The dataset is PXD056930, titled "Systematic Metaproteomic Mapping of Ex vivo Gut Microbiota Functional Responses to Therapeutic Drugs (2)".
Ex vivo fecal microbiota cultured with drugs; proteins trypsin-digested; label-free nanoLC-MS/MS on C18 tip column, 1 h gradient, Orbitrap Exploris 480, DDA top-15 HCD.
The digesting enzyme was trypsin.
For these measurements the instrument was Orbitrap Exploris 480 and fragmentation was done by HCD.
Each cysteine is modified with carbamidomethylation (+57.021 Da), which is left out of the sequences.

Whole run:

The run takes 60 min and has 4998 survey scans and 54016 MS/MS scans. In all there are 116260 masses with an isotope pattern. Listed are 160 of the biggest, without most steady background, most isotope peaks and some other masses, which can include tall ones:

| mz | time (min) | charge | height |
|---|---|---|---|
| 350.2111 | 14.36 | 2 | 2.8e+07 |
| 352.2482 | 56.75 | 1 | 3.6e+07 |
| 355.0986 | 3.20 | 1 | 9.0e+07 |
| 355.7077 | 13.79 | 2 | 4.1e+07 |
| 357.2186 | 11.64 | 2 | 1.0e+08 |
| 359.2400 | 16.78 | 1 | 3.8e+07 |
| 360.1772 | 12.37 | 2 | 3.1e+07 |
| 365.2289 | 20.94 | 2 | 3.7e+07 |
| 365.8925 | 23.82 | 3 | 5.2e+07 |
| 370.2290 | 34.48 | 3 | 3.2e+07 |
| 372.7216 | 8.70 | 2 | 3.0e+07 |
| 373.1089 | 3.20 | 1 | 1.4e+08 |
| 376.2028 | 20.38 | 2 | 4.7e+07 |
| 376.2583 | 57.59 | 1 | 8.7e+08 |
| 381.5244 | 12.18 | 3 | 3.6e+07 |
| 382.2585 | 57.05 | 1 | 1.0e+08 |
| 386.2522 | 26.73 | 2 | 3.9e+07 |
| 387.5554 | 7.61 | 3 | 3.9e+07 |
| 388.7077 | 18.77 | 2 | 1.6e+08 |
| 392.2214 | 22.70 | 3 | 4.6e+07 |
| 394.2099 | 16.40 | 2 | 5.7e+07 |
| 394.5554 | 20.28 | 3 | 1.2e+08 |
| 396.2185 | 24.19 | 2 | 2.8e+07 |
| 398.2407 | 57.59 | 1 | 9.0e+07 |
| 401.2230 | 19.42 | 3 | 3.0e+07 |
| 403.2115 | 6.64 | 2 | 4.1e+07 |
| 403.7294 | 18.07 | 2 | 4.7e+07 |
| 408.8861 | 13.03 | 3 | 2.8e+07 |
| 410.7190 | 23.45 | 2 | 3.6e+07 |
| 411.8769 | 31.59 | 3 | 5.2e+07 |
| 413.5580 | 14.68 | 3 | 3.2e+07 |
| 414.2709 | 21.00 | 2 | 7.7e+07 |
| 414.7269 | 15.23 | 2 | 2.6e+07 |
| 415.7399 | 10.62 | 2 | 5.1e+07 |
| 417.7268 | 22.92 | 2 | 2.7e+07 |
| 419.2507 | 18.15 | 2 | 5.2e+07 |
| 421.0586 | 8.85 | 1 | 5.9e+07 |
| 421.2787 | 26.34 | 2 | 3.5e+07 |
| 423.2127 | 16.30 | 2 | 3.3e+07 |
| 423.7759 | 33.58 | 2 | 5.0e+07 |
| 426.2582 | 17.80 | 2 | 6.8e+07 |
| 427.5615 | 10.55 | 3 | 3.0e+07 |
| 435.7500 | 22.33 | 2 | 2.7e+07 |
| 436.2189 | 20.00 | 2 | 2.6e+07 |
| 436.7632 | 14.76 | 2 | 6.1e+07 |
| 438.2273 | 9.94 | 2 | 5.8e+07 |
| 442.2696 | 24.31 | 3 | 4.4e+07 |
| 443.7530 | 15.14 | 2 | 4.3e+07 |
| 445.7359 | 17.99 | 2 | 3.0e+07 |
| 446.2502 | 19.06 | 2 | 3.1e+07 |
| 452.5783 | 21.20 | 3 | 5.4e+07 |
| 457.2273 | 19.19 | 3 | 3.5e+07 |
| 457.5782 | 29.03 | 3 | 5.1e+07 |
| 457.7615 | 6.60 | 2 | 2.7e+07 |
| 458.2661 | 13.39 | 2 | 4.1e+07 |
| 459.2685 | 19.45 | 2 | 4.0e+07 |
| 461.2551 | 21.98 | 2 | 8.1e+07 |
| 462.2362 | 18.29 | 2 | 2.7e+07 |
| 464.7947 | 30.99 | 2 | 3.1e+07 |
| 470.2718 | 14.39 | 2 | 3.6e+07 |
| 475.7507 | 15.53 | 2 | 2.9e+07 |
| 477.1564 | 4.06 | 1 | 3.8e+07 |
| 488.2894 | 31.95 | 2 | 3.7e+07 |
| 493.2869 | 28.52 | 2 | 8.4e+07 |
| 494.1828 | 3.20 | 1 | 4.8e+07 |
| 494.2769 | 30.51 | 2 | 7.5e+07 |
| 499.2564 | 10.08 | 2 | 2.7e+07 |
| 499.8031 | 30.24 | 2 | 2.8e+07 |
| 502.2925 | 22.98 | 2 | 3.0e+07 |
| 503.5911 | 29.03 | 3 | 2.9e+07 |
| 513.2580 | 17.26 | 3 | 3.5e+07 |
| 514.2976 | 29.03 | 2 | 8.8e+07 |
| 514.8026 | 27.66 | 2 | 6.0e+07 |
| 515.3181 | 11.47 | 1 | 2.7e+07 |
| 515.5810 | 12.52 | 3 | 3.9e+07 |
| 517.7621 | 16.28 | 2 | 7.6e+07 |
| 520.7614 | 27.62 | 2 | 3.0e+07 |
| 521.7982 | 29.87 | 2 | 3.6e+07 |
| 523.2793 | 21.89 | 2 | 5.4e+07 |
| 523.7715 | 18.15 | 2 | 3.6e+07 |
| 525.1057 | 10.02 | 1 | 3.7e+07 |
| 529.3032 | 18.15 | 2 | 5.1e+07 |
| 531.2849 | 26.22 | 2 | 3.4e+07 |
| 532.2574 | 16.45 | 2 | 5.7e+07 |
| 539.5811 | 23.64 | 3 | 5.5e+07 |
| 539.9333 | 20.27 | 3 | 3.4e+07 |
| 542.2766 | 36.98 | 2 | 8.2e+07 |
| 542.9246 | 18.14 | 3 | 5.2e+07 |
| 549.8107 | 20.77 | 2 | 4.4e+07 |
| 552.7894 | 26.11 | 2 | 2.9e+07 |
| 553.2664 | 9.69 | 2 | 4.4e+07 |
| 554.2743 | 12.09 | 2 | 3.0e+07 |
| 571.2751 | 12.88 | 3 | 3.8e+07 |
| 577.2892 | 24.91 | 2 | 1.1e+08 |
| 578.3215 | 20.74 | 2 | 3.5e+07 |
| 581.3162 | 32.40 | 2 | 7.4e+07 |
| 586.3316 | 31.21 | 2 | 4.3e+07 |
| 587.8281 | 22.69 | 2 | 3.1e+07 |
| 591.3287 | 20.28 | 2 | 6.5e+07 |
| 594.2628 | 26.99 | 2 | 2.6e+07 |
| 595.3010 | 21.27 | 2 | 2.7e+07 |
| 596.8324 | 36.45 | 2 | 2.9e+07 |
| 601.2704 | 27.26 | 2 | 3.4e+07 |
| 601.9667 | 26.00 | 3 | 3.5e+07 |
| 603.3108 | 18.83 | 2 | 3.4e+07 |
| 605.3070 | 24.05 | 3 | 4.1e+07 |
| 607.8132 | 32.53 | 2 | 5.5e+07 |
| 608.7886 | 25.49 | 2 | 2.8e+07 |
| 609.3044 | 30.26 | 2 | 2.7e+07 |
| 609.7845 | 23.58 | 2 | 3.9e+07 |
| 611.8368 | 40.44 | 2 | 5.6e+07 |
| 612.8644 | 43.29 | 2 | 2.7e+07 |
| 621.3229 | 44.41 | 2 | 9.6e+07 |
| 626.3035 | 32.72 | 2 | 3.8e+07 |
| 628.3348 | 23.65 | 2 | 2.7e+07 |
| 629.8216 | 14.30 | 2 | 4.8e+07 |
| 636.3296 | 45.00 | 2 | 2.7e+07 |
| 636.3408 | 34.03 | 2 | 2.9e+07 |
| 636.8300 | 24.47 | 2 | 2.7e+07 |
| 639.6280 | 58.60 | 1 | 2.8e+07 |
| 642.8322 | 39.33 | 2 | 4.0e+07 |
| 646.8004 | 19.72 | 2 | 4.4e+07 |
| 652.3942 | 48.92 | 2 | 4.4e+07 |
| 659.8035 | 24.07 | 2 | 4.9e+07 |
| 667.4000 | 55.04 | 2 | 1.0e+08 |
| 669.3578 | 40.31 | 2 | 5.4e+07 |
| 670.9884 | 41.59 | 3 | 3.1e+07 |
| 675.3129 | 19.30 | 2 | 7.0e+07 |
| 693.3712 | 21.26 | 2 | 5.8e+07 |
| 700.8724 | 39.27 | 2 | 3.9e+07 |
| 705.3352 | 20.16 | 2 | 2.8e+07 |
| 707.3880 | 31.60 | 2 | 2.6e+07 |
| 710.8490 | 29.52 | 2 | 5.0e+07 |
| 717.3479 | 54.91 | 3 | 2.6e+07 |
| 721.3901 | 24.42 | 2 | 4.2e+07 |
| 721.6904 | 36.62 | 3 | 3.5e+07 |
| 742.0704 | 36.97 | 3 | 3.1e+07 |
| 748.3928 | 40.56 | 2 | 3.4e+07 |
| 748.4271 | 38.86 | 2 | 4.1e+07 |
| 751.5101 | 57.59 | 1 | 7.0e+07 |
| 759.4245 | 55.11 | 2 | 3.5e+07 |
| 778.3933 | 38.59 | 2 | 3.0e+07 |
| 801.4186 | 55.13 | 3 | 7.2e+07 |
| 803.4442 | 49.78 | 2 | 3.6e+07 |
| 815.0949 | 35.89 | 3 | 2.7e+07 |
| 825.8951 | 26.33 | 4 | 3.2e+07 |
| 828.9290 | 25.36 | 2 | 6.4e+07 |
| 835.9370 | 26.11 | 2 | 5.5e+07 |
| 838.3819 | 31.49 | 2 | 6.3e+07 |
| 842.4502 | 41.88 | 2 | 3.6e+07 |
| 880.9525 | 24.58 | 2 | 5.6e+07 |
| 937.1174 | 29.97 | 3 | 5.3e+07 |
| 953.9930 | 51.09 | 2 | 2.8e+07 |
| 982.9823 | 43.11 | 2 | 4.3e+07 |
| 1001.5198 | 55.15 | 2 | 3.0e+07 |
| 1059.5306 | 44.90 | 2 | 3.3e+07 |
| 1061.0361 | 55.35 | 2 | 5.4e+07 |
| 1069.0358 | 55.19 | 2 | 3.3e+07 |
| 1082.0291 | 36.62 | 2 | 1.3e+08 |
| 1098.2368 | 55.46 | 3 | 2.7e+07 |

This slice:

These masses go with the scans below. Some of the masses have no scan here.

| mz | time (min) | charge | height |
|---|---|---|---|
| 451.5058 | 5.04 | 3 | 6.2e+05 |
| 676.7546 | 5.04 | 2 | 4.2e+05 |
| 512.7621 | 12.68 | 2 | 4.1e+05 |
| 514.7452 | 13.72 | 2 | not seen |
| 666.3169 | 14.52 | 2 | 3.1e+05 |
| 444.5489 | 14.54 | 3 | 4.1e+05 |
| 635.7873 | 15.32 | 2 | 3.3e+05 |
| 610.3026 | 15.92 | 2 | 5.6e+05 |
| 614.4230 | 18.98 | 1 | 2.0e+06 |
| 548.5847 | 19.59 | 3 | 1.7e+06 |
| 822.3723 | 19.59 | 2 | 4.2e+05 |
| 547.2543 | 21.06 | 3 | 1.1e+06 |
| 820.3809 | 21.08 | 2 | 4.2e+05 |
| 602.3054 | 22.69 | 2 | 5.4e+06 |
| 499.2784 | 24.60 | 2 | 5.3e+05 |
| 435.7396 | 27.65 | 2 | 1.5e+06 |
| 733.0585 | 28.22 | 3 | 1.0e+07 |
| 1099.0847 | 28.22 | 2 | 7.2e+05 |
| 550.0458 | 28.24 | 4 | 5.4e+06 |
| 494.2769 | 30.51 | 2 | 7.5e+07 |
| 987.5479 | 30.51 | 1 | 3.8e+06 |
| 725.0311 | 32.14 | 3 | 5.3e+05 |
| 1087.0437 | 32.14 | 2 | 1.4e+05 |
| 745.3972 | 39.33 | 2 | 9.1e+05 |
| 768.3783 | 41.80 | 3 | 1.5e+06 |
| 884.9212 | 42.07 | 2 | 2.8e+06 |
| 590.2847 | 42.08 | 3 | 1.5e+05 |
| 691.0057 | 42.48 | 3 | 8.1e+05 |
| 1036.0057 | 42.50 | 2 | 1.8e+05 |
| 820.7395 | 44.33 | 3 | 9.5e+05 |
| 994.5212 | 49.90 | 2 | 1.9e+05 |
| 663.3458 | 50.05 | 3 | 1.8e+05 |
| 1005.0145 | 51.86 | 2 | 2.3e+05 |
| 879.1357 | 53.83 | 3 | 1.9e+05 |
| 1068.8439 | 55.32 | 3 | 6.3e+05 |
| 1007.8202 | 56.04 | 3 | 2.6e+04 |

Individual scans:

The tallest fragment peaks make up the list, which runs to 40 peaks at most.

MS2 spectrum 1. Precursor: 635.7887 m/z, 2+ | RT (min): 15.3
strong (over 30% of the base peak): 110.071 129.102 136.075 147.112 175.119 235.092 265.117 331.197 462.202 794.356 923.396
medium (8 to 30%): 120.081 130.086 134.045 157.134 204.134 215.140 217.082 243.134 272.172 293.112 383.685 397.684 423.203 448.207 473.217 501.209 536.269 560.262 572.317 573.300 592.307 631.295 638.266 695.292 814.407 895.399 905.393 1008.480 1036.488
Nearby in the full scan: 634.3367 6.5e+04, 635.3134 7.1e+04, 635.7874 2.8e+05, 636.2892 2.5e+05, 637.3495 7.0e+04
First choice: YEAHHGVEITD 99%
Peak labels: b8 at 923.396; y2 at 235.092; Y immonium at 136.075; b8++ at 462.202; H immonium at 110.071; a2 at 265.117; b7 at 794.356; internal-IT at 215.140; b2 at 293.112; b6 at 695.292; y2-H2O at 217.082; b9 at 1036.488; b5 at 638.266; b10-H2O++ at 560.262; internal-EI at 243.134; a8 at 895.399; b4 at 501.209; y1 at 134.045; b8-H2O at 905.393; b7++ at 397.684

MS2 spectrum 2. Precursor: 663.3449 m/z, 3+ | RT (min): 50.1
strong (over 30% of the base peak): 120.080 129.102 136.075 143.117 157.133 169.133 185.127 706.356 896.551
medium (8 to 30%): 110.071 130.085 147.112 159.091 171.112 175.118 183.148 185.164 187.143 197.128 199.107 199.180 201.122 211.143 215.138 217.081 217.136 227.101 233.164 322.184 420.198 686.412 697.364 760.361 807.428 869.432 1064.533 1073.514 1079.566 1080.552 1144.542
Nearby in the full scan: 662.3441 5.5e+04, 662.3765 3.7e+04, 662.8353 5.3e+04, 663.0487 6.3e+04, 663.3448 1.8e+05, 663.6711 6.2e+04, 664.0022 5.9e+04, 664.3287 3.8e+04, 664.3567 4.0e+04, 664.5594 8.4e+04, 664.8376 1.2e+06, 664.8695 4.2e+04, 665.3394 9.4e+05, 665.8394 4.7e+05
First choice: AQQLTLTAPEMTALVGGMR 60%; something else 40%
Peak labels: y1 at 175.118; y11-NH3 at 1144.542; y4 at 420.198; y10 at 1064.533

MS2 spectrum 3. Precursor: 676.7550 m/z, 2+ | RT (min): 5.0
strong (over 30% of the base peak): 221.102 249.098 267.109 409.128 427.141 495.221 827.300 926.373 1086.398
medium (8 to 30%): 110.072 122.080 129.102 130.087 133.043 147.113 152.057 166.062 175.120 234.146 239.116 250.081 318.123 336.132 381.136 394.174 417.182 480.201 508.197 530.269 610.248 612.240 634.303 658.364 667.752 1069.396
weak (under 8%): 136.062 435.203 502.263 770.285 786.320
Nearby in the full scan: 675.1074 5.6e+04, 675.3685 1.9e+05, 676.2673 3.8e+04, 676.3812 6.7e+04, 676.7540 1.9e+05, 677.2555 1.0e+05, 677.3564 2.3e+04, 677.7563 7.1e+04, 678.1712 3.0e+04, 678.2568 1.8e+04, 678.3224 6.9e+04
First choice: EHCVGCDTCSK 99%
Peak labels: b2 at 267.109; b2-H2O at 249.098; y7 at 827.300; y9 at 1086.398; b3 at 427.141; y4 at 495.221; b3-H2O at 409.128; y8 at 926.373; y3 at 394.174; y1-H2O at 129.102; y1 at 147.113; y2 at 234.146; y10++ at 612.240; H immonium at 110.072; a2 at 239.116; y5 at 610.248; precursor-H2O++ at 667.752; C(cam) immonium at 133.043; y1-NH3 at 130.087; b4-H2O at 508.197; y6 at 770.285

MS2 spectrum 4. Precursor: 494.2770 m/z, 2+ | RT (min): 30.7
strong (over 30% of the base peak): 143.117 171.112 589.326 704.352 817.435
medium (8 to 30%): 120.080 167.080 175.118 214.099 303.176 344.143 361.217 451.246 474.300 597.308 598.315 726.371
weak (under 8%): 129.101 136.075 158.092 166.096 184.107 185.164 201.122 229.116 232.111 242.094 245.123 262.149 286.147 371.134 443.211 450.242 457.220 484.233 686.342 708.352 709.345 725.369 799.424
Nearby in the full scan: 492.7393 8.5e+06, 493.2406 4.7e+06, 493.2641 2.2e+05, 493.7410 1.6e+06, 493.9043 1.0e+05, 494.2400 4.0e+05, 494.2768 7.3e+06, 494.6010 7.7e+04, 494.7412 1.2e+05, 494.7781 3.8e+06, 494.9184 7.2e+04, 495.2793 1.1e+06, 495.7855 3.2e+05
First choice: AVLDDLVSR 99%
Peak labels: a2 at 143.117; y7 at 817.435; y6 at 704.352; b2 at 171.112; y5 at 589.326; y4 at 474.300; y1 at 175.118; internal-LDD at 344.143; y3 at 361.217; y8-NH3++ at 450.242; y2 at 262.149; internal-LD at 229.116; internal-LD-CO at 201.122; y1-NH3 at 158.092; y2-NH3 at 245.123; y7-H2O at 799.424; internal-VLDD at 443.211; y6-H2O at 686.342

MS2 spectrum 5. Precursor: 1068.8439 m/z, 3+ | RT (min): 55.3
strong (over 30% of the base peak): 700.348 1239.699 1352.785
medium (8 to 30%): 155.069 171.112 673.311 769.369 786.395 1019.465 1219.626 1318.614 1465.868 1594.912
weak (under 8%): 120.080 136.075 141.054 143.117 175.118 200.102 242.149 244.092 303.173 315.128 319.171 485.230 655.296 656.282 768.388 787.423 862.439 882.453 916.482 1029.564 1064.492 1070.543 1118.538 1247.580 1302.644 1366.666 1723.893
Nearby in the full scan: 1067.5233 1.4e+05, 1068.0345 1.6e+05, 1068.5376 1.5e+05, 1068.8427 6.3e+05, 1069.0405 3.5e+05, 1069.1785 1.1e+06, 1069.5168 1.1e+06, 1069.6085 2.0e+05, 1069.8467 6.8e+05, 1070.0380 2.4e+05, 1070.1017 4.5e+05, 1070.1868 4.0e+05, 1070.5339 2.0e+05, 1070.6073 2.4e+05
First choice: VAAQDVTLEVTDEAMAELAEVGFDPHYGAR 90%
Peak labels: y6 at 700.348; y9 at 1019.465; b2 at 171.112; y12 at 1318.614; y10 at 1118.538; y11 at 1247.580; a2 at 143.117; y1 at 175.118; internal-AQD at 315.128; F immonium at 120.080; b5 at 485.230; y3 at 303.173; b3 at 242.149; Y immonium at 136.075

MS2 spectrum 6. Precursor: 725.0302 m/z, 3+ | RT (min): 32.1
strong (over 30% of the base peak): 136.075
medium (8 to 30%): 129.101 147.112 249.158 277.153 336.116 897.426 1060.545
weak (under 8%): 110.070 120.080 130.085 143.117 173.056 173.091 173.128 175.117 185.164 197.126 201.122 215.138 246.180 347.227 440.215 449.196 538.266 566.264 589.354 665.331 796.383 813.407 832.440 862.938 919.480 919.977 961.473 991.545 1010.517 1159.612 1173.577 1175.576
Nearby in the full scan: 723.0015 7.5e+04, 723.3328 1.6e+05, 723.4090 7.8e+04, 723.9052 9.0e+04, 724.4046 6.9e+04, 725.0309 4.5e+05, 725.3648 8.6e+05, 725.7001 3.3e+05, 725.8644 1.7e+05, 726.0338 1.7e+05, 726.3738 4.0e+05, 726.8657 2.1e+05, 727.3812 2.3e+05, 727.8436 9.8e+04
First choice: DGYIVTNNHVIEGADEISVK 90%
Peak labels: Y immonium at 136.075; b3 at 336.116; y1-H2O at 129.101; y1 at 147.112; y10 at 1060.545; y15++ at 813.407; y16++ at 862.938; y11 at 1159.612; H immonium at 110.070; y17++ isotope at 919.977; y1-NH3 at 130.085; internal-VT at 201.122; y17++ at 919.480; y2 at 246.180; y4-NH3++ at 215.138; b4 at 449.196; b2 at 173.056; internal-VT-CO at 173.128
Probably mixed in: IYYITADSYAAAK (2+, m/z 725.37): b2 at 277.153; b3 at 440.215; y8 at 796.383; y9 at 897.426; y11 at 1173.577

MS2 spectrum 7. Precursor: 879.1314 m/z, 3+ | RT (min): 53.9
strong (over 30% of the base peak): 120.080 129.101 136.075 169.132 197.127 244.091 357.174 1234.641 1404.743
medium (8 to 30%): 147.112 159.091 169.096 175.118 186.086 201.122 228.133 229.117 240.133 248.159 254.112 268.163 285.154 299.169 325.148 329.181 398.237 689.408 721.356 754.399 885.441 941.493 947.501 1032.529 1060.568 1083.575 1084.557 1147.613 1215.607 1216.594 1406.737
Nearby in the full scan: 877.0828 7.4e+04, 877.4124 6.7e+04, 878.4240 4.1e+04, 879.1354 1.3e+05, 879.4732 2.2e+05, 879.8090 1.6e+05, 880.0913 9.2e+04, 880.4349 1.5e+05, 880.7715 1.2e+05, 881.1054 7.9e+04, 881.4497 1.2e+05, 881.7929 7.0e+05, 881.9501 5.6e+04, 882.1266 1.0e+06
First choice: IDQINAVLNSYGISSIEEAEKITK 99%
Peak labels: b3 at 357.174; Y immonium at 136.075; y1-H2O at 129.101; y11 at 1234.641; y13 at 1404.743; internal-DQ at 244.091; y8 at 947.501; y1 at 147.112; internal-NAV at 285.154; b2 at 229.117; a2 at 201.122; y20++ at 1083.575; y2 at 248.159; internal-IN at 228.133; y17++ at 941.493; y10 at 1147.613; internal-INA at 299.169; y9 at 1060.568; internal-NA at 186.086; a3 at 329.181; y6 at 689.408; internal-INAV at 398.237; b7 at 754.399

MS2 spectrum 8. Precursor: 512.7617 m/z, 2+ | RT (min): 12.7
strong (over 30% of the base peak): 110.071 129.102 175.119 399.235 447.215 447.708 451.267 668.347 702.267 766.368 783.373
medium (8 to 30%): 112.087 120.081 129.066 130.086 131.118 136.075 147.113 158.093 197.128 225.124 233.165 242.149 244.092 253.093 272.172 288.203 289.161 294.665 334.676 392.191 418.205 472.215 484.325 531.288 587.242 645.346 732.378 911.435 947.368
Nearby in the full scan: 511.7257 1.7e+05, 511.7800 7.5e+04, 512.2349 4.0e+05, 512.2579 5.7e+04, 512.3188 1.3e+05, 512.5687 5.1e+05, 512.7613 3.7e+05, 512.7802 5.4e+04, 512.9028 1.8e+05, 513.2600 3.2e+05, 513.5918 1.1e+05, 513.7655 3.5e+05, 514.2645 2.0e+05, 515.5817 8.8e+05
First choice: IQDHIENR 99%
Peak labels: H immonium at 110.071; y1 at 175.119; y6 at 783.373; y5 at 668.347; y7-NH3++ at 447.708; y7-H2O++ at 447.215; y4 at 531.288; y3 at 418.205; y2 at 289.161; y5++ at 334.676; y7 at 911.435; internal-DH at 253.093; y6++ at 392.191; y1-NH3 at 158.093; b2-NH3 at 225.124; R-NH3 immonium at 112.087; internal-QD at 244.092; b2 at 242.149

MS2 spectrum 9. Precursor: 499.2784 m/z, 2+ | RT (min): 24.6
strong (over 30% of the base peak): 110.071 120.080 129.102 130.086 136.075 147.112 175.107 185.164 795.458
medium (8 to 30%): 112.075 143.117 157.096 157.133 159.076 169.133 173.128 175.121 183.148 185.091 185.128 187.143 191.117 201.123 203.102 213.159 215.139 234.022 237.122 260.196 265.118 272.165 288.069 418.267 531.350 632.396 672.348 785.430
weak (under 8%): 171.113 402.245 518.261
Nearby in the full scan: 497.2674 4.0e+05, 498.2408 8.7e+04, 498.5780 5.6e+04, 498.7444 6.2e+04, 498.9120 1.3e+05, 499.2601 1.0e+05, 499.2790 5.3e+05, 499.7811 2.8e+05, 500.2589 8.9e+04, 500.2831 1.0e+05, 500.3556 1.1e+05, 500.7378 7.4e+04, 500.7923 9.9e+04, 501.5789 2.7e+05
First choice: TTYTIGTIK 90%
Peak labels: Y immonium at 136.075; y1-H2O at 129.102; y1-NH3 at 130.086; y7 at 795.458; y1 at 147.112; a2 at 175.107; y6 at 632.396; b2 at 203.102; y4 at 418.267; y5 at 531.350; internal-TY-CO at 237.122; internal-GT at 159.076; y2 at 260.196; y4-NH3++ at 201.123; internal-TI-CO at 187.143; internal-TI at 215.139; b2-H2O at 185.091; internal-TY at 265.118; internal-IG-CO at 143.117; internal-IG at 171.113

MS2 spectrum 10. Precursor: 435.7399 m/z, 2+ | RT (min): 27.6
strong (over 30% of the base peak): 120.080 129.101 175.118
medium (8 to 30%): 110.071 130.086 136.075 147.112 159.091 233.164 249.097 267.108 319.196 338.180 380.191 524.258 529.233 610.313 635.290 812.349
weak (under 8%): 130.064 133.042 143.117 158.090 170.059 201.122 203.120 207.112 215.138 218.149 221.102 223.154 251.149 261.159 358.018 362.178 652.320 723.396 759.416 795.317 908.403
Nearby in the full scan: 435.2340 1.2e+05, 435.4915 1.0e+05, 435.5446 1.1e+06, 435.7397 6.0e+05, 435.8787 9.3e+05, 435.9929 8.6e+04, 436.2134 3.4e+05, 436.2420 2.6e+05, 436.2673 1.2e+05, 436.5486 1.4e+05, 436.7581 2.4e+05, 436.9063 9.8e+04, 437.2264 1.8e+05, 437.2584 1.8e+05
First choice: FLSGFTAK 99%
Peak labels: F immonium at 120.080; y1-H2O at 129.101; a2 at 233.164; y6 at 610.313; y1 at 147.112; y1-NH3 at 130.086; y3 at 319.196; y2 at 218.149; y2-NH3 at 201.122; y7 at 723.396; b2 at 261.159

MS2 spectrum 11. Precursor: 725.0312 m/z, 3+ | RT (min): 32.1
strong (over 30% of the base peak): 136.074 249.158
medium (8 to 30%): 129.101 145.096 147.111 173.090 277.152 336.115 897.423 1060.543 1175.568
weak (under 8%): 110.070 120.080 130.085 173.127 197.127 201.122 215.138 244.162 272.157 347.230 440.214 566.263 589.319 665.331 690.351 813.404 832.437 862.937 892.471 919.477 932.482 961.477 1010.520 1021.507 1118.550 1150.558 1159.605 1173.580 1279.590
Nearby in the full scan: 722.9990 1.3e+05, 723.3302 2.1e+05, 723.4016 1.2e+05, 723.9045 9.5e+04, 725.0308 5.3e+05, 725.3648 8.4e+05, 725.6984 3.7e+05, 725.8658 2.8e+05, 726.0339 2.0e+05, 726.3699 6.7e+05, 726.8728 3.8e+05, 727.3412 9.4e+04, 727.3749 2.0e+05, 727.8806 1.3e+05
The same precursor as scan 6 and at about the same time. Shared peaks include that scan's b3, y1, y10, y11, y15++, y16++ and y17++.
First choice: DGYIVTNNHVIEGADEISVK 90%
Peak labels: Y immonium at 136.074; internal-YI-CO at 249.158; b3 at 336.115; internal-YI at 277.152; y1 at 147.111; y1-H2O at 129.101; y10 at 1060.543; y16++ at 862.937; H immonium at 110.070; y15++ at 813.404; y1-NH3 at 130.085; y11 at 1159.605; y17++ at 919.477; y4-NH3++ at 215.138; internal-VT at 201.122; internal-VT-CO at 173.127

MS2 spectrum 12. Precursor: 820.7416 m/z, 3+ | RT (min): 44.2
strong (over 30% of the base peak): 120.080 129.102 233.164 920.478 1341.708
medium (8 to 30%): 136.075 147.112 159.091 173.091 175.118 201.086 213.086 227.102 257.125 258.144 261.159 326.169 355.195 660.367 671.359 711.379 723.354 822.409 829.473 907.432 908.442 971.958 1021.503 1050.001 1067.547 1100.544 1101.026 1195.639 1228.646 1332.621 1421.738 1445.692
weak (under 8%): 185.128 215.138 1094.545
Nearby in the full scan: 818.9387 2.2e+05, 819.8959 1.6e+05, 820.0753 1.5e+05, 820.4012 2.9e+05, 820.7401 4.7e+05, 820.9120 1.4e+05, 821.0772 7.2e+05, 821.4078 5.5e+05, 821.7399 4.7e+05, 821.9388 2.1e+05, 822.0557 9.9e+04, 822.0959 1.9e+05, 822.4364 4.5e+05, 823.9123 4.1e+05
First choice: FLTGVEYNDPEKFPYSAVIDR 99%
Peak labels: F immonium at 120.080; a2 at 233.164; y8 at 920.478; y12 at 1421.738; y9 at 1067.547; y1 at 175.118; b2 at 261.159; Y immonium at 136.075; internal-DP at 213.086; y16++ at 971.958; y18++ at 1050.001; y6 at 660.367; y12++ at 711.379; internal-PE at 227.102; y15++ at 907.432; internal-PEK at 355.195; internal-EK at 258.144; y17++ at 1021.503; y10 at 1195.639; internal-LT at 215.138

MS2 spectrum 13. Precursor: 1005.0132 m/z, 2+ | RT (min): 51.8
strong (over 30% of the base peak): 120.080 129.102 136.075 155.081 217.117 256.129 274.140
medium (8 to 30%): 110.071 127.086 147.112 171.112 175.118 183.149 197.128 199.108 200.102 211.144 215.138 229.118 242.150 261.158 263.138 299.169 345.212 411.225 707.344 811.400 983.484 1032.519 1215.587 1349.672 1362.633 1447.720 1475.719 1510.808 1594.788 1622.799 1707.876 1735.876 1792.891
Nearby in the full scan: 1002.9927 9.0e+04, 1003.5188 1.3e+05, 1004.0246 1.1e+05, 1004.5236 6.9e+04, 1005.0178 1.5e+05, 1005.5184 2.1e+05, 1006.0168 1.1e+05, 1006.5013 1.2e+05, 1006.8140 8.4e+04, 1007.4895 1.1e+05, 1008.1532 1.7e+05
First choice: AGLSDPNRPYGSFLFLGPT 90%
Peak labels: y2 at 217.117; F immonium at 120.080; Y immonium at 136.075; y3 at 274.140; y3-H2O at 256.129; internal-GP at 155.081; b17 at 1792.891; a16 at 1707.876; b15 at 1622.799; b16 at 1735.876; internal-GP-CO at 127.086; b3 at 242.150; b14 at 1475.719; a14 at 1447.720; b13 at 1362.633; a15 at 1594.788; internal-FL at 261.158; b8 at 811.400; b12 at 1215.587; internal-GL at 171.112; y2-H2O at 199.108

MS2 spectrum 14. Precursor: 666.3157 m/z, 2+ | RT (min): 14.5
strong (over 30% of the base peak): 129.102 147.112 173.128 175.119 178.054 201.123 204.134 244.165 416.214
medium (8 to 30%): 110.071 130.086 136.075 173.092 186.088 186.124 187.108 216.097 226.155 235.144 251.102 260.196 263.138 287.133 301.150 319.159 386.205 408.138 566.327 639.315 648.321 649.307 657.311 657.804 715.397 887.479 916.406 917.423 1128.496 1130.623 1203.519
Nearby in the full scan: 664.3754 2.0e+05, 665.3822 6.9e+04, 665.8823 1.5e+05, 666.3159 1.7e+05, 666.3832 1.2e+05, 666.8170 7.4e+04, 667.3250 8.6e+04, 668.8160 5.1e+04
First choice: KGDLQDMQPDGK 99%
Peak labels: y1-H2O at 129.102; y4 at 416.214; y2 at 204.134; y1 at 147.112; b8 at 916.406; b6 at 657.311; y11 at 1203.519; b2 at 186.124; b3 at 301.150; y1-NH3 at 130.086; b10 at 1128.496; precursor-NH3++ at 657.804; y3 at 319.159; b6-H2O at 639.315; y2-NH3 at 187.108

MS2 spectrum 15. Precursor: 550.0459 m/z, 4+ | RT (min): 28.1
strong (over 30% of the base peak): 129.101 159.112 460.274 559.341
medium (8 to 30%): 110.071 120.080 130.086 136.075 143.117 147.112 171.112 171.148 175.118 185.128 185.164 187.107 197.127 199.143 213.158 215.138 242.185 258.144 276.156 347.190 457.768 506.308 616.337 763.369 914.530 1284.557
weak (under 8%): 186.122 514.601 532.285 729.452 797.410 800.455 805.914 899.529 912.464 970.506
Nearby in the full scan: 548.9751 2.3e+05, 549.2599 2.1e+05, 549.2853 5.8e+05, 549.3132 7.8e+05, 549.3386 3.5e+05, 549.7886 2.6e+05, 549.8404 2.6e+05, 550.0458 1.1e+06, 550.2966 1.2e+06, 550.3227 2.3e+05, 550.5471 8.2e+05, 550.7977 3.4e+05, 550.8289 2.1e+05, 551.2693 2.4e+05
First choice: LKGFATTNHPGATGDGLVLAEK 90%
Peak labels: y1-H2O at 129.101; y4 at 460.274; y5 at 559.341; y3 at 347.190; y1 at 147.112; b16++ at 763.369; y2-H2O at 258.144; H immonium at 110.071; F immonium at 120.080; y2 at 276.156; y1-NH3 at 130.086; b2 at 242.185; b9 at 970.506; y7 at 729.452

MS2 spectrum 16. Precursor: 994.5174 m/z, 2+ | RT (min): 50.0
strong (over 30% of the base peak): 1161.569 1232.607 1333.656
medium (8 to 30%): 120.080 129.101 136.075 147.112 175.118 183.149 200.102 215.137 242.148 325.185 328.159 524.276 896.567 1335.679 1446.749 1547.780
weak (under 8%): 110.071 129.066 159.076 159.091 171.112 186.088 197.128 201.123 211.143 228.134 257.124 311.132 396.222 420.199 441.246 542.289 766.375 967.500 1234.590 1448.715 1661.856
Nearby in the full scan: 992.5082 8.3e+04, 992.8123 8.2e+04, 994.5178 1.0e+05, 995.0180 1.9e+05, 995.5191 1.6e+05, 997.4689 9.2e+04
First choice: AQQLTLTAPEMTALVGGMR 99%
Peak labels: y11 at 1161.569; y13 at 1333.656; y12 at 1232.607; y15 at 1547.780; b3 at 328.159; y14 at 1446.749; b2 at 200.102; y1 at 175.118; internal-LT at 215.137; internal-QL at 242.148; b5-H2O at 524.276; internal-QQ at 257.124; y4 at 420.199; internal-LT-H2O at 197.128; b4 at 441.246; b5 at 542.289; b3-NH3 at 311.132

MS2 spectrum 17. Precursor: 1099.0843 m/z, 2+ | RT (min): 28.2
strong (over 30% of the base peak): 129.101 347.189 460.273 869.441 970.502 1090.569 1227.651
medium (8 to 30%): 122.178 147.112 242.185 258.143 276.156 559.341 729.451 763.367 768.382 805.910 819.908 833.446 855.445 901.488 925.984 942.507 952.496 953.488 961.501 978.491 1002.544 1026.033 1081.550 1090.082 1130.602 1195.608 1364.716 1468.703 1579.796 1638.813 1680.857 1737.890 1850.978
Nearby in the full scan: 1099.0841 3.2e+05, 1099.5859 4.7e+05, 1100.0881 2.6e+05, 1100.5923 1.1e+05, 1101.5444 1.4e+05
The same neutral mass as scan 15, in a different charge state and at about the same time. Recurring here: that scan's b9, b16++, y1, y2, y3, y4, y5 and y7.
First choice: LKGFATTNHPGATGDGLVLAEK 99%
Peak labels: y13 at 1227.651; b9 at 970.502; y4 at 460.273; y3 at 347.189; y1-H2O at 129.101; precursor-NH3++ at 1090.569; b18++ at 869.441; y7 at 729.451; b17++ at 819.908; y20++ at 978.491; y2-H2O at 258.143; b15 at 1468.703; y1 at 147.112; y2 at 276.156; a9 at 942.507; y5 at 559.341; b18 at 1737.890; b19++ at 925.984; b9-NH3 at 953.488; precursor-H2O++ at 1090.082; b20++ at 961.501; b9-H2O at 952.496; y14 at 1364.716; b8 at 833.446; b17 at 1638.813; b19 at 1850.978; b16++ at 763.367; y9 at 901.488; y16 at 1579.796; b21++ at 1026.033; y10 at 1002.544; y17 at 1680.857; b2 at 242.185; y12 at 1130.602; b12 at 1195.608

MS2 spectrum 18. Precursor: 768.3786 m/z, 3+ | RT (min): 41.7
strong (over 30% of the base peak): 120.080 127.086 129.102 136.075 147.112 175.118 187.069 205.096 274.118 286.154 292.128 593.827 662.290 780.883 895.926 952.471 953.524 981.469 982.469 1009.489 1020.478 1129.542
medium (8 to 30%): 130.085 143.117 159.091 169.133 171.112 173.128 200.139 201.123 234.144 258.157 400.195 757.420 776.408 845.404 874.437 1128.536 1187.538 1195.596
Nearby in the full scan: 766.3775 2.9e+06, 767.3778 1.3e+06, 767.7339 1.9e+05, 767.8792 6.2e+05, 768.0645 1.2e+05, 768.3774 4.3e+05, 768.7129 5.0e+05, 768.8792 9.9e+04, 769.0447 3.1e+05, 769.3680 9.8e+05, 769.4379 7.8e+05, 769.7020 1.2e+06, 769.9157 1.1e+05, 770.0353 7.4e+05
First choice: VWNITEGSDDERIDAAIAATR 90%
Peak labels: y17++ at 895.926; y19++ at 1009.489; y1 at 175.118; y18++ at 952.471; b2 at 286.154; y11++ at 593.827; y15++ at 780.883; b3 at 400.195; y16++ at 845.404; W immonium at 159.091; a2 at 258.157

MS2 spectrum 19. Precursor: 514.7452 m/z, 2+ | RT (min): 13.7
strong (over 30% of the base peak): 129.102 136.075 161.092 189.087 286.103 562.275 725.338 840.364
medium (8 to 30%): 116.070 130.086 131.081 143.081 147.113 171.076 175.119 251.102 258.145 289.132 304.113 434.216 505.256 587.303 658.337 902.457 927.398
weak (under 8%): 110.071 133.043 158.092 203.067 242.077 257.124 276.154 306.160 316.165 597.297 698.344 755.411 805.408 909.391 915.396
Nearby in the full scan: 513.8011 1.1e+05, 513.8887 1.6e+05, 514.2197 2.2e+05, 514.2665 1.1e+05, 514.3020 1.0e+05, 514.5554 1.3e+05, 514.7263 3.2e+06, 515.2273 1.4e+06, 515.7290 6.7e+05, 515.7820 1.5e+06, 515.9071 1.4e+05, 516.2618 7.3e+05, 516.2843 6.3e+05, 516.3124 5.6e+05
First choice: LGCTTASYR 99%
Peak labels: y7-H2O at 840.364; Y immonium at 136.075; y1 at 175.119; y1-NH3 at 158.092; y6 at 698.344; y8 at 915.396; C(cam) immonium at 133.043; y5 at 597.297
Probably mixed in: TSDYGAQMR (2+, m/z 514.73): b2 at 189.087; b3 at 304.113; y2 at 306.160; y3 at 434.216; y4 at 505.256; y5 at 562.275; y6 at 725.338; y8 at 927.398

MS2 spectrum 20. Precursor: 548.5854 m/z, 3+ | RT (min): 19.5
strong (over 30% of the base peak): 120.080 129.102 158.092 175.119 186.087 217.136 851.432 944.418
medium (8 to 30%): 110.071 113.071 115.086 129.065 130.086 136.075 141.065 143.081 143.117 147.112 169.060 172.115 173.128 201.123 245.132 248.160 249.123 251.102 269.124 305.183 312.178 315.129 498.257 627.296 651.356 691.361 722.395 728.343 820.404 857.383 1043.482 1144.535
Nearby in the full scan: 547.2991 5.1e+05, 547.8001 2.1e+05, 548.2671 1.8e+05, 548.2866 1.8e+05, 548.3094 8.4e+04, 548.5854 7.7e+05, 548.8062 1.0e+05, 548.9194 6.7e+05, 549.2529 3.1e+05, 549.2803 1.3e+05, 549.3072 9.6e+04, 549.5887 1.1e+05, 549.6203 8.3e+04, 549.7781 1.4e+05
First choice: NAEGQTVSETEWHR 99%
Peak labels: y7 at 944.418; a2 at 158.092; b2 at 186.087; y1 at 175.119; y5 at 728.343; internal-TV-CO at 173.128; H immonium at 110.071; y8 at 1043.482; y9 at 1144.535; y3 at 498.257; y6 at 857.383; b2-NH3 at 169.060; internal-TV at 201.123; y2 at 312.178; b3 at 315.129; y4 at 627.296

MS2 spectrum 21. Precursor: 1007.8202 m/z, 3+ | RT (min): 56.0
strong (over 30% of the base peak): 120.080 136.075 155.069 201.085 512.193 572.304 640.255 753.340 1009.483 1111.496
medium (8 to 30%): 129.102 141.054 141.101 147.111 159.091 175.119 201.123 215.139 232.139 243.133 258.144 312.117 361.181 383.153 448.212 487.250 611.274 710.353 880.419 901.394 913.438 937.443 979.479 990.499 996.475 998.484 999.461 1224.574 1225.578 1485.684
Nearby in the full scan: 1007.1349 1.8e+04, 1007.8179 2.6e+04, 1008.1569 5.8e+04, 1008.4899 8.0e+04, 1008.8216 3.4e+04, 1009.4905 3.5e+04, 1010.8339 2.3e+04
First choice: (pyro)-QAEAEQLVGSALDAGINFIDTANVYSEGR 99%
Peak labels: F immonium at 120.080; b7 at 753.340; b5 at 512.193; internal-AE at 201.085; y10 at 1111.496; Y immonium at 136.075; b6 at 640.255; y11 isotope at 1225.578; y5 at 611.274; y13 at 1485.684; b4 at 383.153; b3 at 312.117; y1 at 175.119; b10 at 996.475; y11 at 1224.574; y3 at 361.181; y2 at 232.139; y4 at 448.212; y6 at 710.353

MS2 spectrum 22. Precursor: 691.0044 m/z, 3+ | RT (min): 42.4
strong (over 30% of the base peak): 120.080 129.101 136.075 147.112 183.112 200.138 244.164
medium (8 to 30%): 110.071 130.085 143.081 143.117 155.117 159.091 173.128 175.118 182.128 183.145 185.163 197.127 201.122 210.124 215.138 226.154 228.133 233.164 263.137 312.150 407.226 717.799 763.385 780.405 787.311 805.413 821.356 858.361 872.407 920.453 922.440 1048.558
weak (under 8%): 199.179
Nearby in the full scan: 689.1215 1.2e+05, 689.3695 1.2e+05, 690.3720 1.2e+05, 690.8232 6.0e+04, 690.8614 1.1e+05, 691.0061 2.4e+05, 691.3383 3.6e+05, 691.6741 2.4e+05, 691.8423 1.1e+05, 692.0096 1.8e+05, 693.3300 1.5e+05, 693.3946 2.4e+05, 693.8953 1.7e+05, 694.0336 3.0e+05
First choice: QVTSMEEAFKDADIVYPK 90%
Peak labels: y2 at 244.164; y1-H2O at 129.101; Y immonium at 136.075; F immonium at 120.080; a2 at 200.138; internal-VT-H2O at 183.112; y1 at 147.112; y3 at 407.226; b2 at 228.133; y2-H2O at 226.154; internal-VT at 201.122; y16++ at 922.440; b8-H2O at 858.361; b3-NH3 at 312.150; y9 at 1048.558; y1-NH3 at 130.085; internal-VT-CO at 173.128; internal-VY at 263.137; b2-H2O at 210.124

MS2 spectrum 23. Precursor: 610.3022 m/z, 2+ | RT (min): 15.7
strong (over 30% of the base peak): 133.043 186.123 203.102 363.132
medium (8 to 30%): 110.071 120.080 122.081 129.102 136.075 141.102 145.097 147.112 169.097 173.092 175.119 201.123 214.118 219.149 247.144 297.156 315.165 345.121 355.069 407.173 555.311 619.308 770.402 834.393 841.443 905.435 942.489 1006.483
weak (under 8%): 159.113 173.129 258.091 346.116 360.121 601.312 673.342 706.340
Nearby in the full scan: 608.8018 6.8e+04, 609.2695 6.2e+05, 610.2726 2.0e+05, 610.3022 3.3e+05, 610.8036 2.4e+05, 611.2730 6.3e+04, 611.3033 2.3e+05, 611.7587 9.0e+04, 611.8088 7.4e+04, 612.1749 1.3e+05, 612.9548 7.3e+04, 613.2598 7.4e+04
First choice: NVTAGASPM(ox)DIK 99%
Peak labels: a2 at 186.123; y1-H2O at 129.102; b2 at 214.118; y10 at 1006.483; y8 at 834.393; y10-CH4SO at 942.489; y5 at 619.308; y9 at 905.435; y1 at 147.112; b3-H2O at 297.156; y8-CH4SO at 770.402; y5-CH4SO at 555.311; b3 at 315.165; y9-CH4SO at 841.443; y6 at 706.340; internal-PM(ox)D at 360.121

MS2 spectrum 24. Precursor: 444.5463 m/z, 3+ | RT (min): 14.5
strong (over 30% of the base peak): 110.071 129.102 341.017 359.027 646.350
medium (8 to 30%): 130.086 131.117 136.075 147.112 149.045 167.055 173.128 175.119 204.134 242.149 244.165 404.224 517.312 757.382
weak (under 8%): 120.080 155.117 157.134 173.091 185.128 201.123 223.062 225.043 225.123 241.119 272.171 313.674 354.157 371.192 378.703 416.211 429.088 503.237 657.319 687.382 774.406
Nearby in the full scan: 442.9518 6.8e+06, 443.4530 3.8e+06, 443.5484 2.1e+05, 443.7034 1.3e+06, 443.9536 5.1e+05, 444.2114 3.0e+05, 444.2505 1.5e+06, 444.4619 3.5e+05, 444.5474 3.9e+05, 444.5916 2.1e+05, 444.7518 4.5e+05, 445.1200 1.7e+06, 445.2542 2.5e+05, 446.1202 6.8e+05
The same neutral mass as scan 14, at another charge and at about the same time. The peaks in common include that scan's b6, y1, y2 and y4.
First choice: KGDLQDMQPDGK 90%
Peak labels: y1-H2O at 129.102; y1 at 147.112; y1-NH3 at 130.086; y2 at 204.134; y4 at 416.211; b6 at 657.319

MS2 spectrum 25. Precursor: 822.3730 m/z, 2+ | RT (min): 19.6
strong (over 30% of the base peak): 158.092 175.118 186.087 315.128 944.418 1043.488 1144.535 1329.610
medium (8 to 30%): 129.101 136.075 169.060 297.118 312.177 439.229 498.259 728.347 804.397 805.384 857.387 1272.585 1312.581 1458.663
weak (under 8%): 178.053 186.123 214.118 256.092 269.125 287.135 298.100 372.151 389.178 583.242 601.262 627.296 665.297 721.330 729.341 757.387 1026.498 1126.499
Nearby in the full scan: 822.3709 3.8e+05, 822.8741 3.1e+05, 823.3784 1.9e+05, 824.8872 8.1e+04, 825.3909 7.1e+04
The same neutral mass as scan 20, in a different charge state and at about the same time. Recurring here: that scan's y2, y3, y4, y5, y6, y7, y8 and y9.
First choice: NAEGQTVSETEWHR 99%
Peak labels: y7 at 944.418; y9 at 1144.535; b2 at 186.087; y11 at 1329.610; y8 at 1043.488; y1 at 175.118; b3 at 315.128; a2 at 158.092; y5 at 728.347; y6 at 857.387; y3 at 498.259; y2 at 312.177; y12 at 1458.663; b3-H2O at 297.118; y10 at 1272.585; b2-NH3 at 169.060; y11-NH3 at 1312.581; b3-NH3 at 298.100; b4 at 372.151; y4 at 627.296; b6-H2O at 583.242; b6 at 601.262; a3 at 287.135

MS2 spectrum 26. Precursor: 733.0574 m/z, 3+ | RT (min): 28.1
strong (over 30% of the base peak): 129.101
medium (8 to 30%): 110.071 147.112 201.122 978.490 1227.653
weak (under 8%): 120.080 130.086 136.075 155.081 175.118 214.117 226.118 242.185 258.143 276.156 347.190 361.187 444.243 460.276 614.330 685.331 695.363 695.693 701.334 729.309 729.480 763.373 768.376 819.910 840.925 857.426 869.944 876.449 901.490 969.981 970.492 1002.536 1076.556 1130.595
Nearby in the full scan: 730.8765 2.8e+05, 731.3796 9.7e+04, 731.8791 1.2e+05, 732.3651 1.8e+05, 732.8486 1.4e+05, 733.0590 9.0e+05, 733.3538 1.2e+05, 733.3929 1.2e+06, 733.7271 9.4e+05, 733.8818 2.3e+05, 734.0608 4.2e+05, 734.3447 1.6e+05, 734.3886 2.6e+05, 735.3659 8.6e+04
Same neutral mass as scan 17, in a different charge state and at about the same time. The peaks in common include that scan's y2, y3, y4, y9, y10, y12, y13 and y20++.
First choice: LKGFATTNHPGATGDGLVLAEK 99%
Peak labels: y1-H2O at 129.101; y20++ at 978.490; y13 at 1227.653; y1 at 147.112; H immonium at 110.071; y3 at 347.190; y13++ at 614.330; b2 at 242.185; b9 at 970.492; y2 at 276.156; y4 at 460.276; y2-H2O at 258.143; y1-NH3 at 130.086; y21+++ isotope at 695.693; y12 at 1130.595; F immonium at 120.080; y9 at 901.490; internal-PGA at 226.118; y17++ at 840.925; y10 at 1002.536; y18++ at 876.449; b16++ at 763.373; y20-NH3++ at 969.981; b17++ at 819.910; internal-PG at 155.081; y21+++ at 695.363

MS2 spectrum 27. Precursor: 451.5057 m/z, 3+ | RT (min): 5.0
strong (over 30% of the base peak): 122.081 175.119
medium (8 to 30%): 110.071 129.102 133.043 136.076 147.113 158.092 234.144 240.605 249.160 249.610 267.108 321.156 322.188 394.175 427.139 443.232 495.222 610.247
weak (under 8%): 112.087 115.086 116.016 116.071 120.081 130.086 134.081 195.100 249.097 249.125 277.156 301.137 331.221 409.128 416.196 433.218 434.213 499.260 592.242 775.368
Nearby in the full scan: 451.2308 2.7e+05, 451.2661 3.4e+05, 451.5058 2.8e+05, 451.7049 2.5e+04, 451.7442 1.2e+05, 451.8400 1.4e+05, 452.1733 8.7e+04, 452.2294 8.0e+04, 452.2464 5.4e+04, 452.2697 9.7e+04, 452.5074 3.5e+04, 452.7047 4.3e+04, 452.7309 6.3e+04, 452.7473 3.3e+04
The same neutral mass as scan 3, in a different charge state and at about the same time. Shared peaks include scan 3's b2, b3, y1, y2, y3, y4 and y5.
First choice: EHCVGCDTCSK 99%
Peak labels: y1-H2O at 129.102; C(cam) immonium at 133.043; y5 at 610.247; b2 at 267.108; y1 at 147.113; y2 at 234.144; y4 at 495.222; b3 at 427.139; y3 at 394.175; H immonium at 110.071; b3-H2O at 409.128; y1-NH3 at 130.086; b2-H2O at 249.097; y5-H2O at 592.242

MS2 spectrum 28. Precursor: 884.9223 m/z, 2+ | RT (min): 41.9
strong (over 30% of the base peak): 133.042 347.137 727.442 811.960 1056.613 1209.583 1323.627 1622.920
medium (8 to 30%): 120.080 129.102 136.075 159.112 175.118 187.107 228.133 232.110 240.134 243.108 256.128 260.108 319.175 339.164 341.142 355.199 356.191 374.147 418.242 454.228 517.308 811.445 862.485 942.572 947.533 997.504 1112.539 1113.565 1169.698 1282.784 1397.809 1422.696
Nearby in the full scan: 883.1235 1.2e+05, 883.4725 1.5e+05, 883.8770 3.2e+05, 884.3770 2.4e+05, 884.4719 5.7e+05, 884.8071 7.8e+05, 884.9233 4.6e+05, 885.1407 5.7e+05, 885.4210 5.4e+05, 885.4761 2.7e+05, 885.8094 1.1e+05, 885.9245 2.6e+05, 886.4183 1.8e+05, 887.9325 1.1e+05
First choice: SVCVNPDADFFVVGSR 99%
Peak labels: y11 at 1209.583; C(cam) immonium at 133.042; y12 at 1323.627; b3 at 347.137; y9 at 997.504; y1 at 175.118; internal-CVN at 374.147; a2 at 159.112; b2 at 187.107; y7 at 811.445; y13 at 1422.696; y5 at 517.308; y3 at 319.175; y10 at 1112.539; F immonium at 120.080; y4 at 418.242
Probably mixed in: LNQAESDGLTPQDLINSKPISAAIR (3+, m/z 884.47): b2 at 228.133; b3 at 356.191; y7 at 727.442; y9 at 942.572; y10 at 1056.613; y11 at 1169.698; y12 at 1282.784; y13 at 1397.809; y15 at 1622.920

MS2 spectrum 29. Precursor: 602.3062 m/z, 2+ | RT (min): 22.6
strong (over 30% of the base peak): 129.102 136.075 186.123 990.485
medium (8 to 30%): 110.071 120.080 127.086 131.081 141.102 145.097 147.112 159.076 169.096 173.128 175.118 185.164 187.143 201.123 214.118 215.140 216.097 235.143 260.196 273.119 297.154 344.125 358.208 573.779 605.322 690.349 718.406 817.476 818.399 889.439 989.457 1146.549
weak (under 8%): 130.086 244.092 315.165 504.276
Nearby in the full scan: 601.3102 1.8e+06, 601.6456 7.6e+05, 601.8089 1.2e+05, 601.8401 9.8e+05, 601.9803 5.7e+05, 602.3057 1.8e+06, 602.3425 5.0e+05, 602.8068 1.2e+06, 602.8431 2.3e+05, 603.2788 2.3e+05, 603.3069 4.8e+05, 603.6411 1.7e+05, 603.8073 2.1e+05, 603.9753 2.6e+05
Relative to scan 23, this peptide measures about 15.99 Da lighter. Shared peaks include that scan's b2, b3 and y1. Moved by the same mass: that scan's y6 to 690.349, y8 to 818.399, y9 to 889.439, y10 to 990.485.
First choice: NVTAGASPMDIK 99%
Peak labels: a2 at 186.123; y1-H2O at 129.102; y10 at 990.485; b2 at 214.118; y8 at 818.399; y1 at 147.112; y9 at 889.439; internal-PMD at 344.125; b3-H2O at 297.154; y6 at 690.349; y2 at 260.196; y1-NH3 at 130.086; b3 at 315.165
Probably mixed in: SAGGIVLTGSAAAK (2+, m/z 601.84): b2 at 159.076; b3 at 216.097; b4 at 273.119; y6 at 504.276; y7 at 605.322; y8 at 718.406; y9 at 817.476

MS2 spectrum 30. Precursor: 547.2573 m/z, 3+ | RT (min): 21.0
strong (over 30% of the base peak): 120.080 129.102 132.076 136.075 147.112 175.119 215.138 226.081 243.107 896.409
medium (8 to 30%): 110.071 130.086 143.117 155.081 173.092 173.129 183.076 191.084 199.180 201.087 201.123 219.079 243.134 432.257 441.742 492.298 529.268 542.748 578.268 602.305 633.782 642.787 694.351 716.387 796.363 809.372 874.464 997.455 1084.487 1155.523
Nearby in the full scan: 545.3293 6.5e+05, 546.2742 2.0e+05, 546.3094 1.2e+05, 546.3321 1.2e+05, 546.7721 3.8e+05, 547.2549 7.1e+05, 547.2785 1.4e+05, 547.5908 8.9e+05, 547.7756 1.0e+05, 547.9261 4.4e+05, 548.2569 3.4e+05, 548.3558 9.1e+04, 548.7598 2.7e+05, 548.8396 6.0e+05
First choice: NQIEASTSDFDREK 99%
Peak labels: y1-H2O at 129.102; F immonium at 120.080; y1 at 147.112; b2 at 243.107; y7 at 896.409; internal-IE-CO at 215.138; b2-NH3 at 226.081; internal-EA at 201.087; internal-EA-CO at 173.092; y11-H2O++ at 633.782; y9 at 1084.487; internal-IE at 243.134; y10 at 1155.523; y5 at 694.351; y9++ at 542.748; y8 at 997.455; y11++ at 642.787; y6 at 809.372; y1-NH3 at 130.086; y10++ at 578.268; internal-EA-H2O at 183.076; y4-H2O at 529.268; y3 at 432.257

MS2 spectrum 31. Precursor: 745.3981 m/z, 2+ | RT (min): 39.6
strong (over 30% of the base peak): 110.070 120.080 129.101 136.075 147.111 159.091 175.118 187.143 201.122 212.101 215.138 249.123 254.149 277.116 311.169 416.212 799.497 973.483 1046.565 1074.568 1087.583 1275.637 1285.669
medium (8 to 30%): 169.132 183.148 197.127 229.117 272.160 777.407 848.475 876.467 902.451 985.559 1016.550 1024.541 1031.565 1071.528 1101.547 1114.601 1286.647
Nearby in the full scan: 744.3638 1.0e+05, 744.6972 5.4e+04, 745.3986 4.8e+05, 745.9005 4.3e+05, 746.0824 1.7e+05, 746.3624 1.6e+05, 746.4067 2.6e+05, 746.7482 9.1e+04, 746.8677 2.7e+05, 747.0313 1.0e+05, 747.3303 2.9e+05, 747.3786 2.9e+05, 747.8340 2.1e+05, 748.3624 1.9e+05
First choice: LTGMAFRVPTPNVS 99%
Peak labels: F immonium at 120.080; a2 at 187.143; b10 at 1074.568; b2 at 215.138; y12 at 1275.637; y4 at 416.212; b3-H2O at 254.149; internal-PNV at 311.169; y10 at 1087.583; b12 at 1285.669; b2-H2O at 197.127; b7 at 777.407; y9 at 1016.550; b8 at 876.467; a8 at 848.475; b3 at 272.160

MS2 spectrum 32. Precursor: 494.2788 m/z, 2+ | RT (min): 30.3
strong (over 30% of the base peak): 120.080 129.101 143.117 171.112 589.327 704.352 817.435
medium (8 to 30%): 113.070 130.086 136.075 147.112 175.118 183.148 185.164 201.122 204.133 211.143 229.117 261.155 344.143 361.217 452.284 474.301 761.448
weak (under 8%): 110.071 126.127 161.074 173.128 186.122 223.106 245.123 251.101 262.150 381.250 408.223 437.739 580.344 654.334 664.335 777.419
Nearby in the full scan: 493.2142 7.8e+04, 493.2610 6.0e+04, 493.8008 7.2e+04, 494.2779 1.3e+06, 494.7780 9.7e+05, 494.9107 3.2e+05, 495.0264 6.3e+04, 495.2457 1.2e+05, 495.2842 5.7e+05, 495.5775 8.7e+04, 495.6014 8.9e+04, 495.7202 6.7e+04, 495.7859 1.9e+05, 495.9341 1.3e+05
The same precursor as scan 4 and at about the same time. Recurring here: that scan's b2, y1, y2, y3, y4, y5, y6 and y7.
First choice: AVLDDLVSR 99%
Peak labels: a2 at 143.117; y7 at 817.435; y6 at 704.352; b2 at 171.112; y5 at 589.327; internal-LD-CO at 201.122; y4 at 474.301; y1 at 175.118; internal-LDD at 344.143; internal-LD at 229.117; y3 at 361.217; y2 at 262.150; y2-NH3 at 245.123

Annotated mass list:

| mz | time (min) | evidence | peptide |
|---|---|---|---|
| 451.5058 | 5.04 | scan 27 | EHCVGCDTCSK |
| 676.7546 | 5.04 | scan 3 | EHCVGCDTCSK |
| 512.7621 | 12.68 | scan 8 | IQDHIENR |
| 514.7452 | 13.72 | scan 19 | LGCTTASYR |
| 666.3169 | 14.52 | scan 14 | KGDLQDMQPDGK |
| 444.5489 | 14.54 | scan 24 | KGDLQDMQPDGK |
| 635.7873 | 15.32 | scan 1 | YEAHHGVEITD |
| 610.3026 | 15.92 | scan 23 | NVTAGASPM(ox)DIK |
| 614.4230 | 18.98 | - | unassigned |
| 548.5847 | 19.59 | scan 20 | NAEGQTVSETEWHR |
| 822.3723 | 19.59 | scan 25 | NAEGQTVSETEWHR |
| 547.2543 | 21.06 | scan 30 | NQIEASTSDFDREK |
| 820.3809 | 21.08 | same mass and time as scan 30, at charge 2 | NQIEASTSDFDREK |
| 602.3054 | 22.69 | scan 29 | NVTAGASPMDIK |
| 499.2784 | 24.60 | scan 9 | TTYTIGTIK |
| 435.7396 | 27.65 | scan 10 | FLSGFTAK |
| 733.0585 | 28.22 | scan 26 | LKGFATTNHPGATGDGLVLAEK |
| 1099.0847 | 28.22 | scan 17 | LKGFATTNHPGATGDGLVLAEK |
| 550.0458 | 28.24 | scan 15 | LKGFATTNHPGATGDGLVLAEK |
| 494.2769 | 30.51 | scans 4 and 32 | AVLDDLVSR |
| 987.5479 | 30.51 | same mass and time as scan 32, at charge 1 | AVLDDLVSR |
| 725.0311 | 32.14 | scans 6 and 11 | DGYIVTNNHVIEGADEISVK |
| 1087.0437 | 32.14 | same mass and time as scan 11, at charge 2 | DGYIVTNNHVIEGADEISVK |
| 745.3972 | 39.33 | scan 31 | LTGMAFRVPTPNVS |
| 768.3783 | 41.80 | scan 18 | VWNITEGSDDERIDAAIAATR |
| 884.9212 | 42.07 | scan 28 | SVCVNPDADFFVVGSR |
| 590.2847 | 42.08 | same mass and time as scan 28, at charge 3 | SVCVNPDADFFVVGSR |
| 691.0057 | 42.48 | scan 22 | QVTSMEEAFKDADIVYPK |
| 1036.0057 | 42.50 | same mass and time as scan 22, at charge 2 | QVTSMEEAFKDADIVYPK |
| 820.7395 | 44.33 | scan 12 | FLTGVEYNDPEKFPYSAVIDR |
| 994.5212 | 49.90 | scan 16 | AQQLTLTAPEMTALVGGMR |
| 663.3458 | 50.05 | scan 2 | AQQLTLTAPEMTALVGGMR (uncertain) |
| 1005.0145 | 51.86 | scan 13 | AGLSDPNRPYGSFLFLGPT |
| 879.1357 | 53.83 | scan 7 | IDQINAVLNSYGISSIEEAEKITK |
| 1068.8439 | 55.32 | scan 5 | VAAQDVTLEVTDEAMAELAEVGFDPHYGAR |
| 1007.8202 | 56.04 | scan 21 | (pyro)-QAEAEQLVGSALDAGINFIDTANVYSEGR |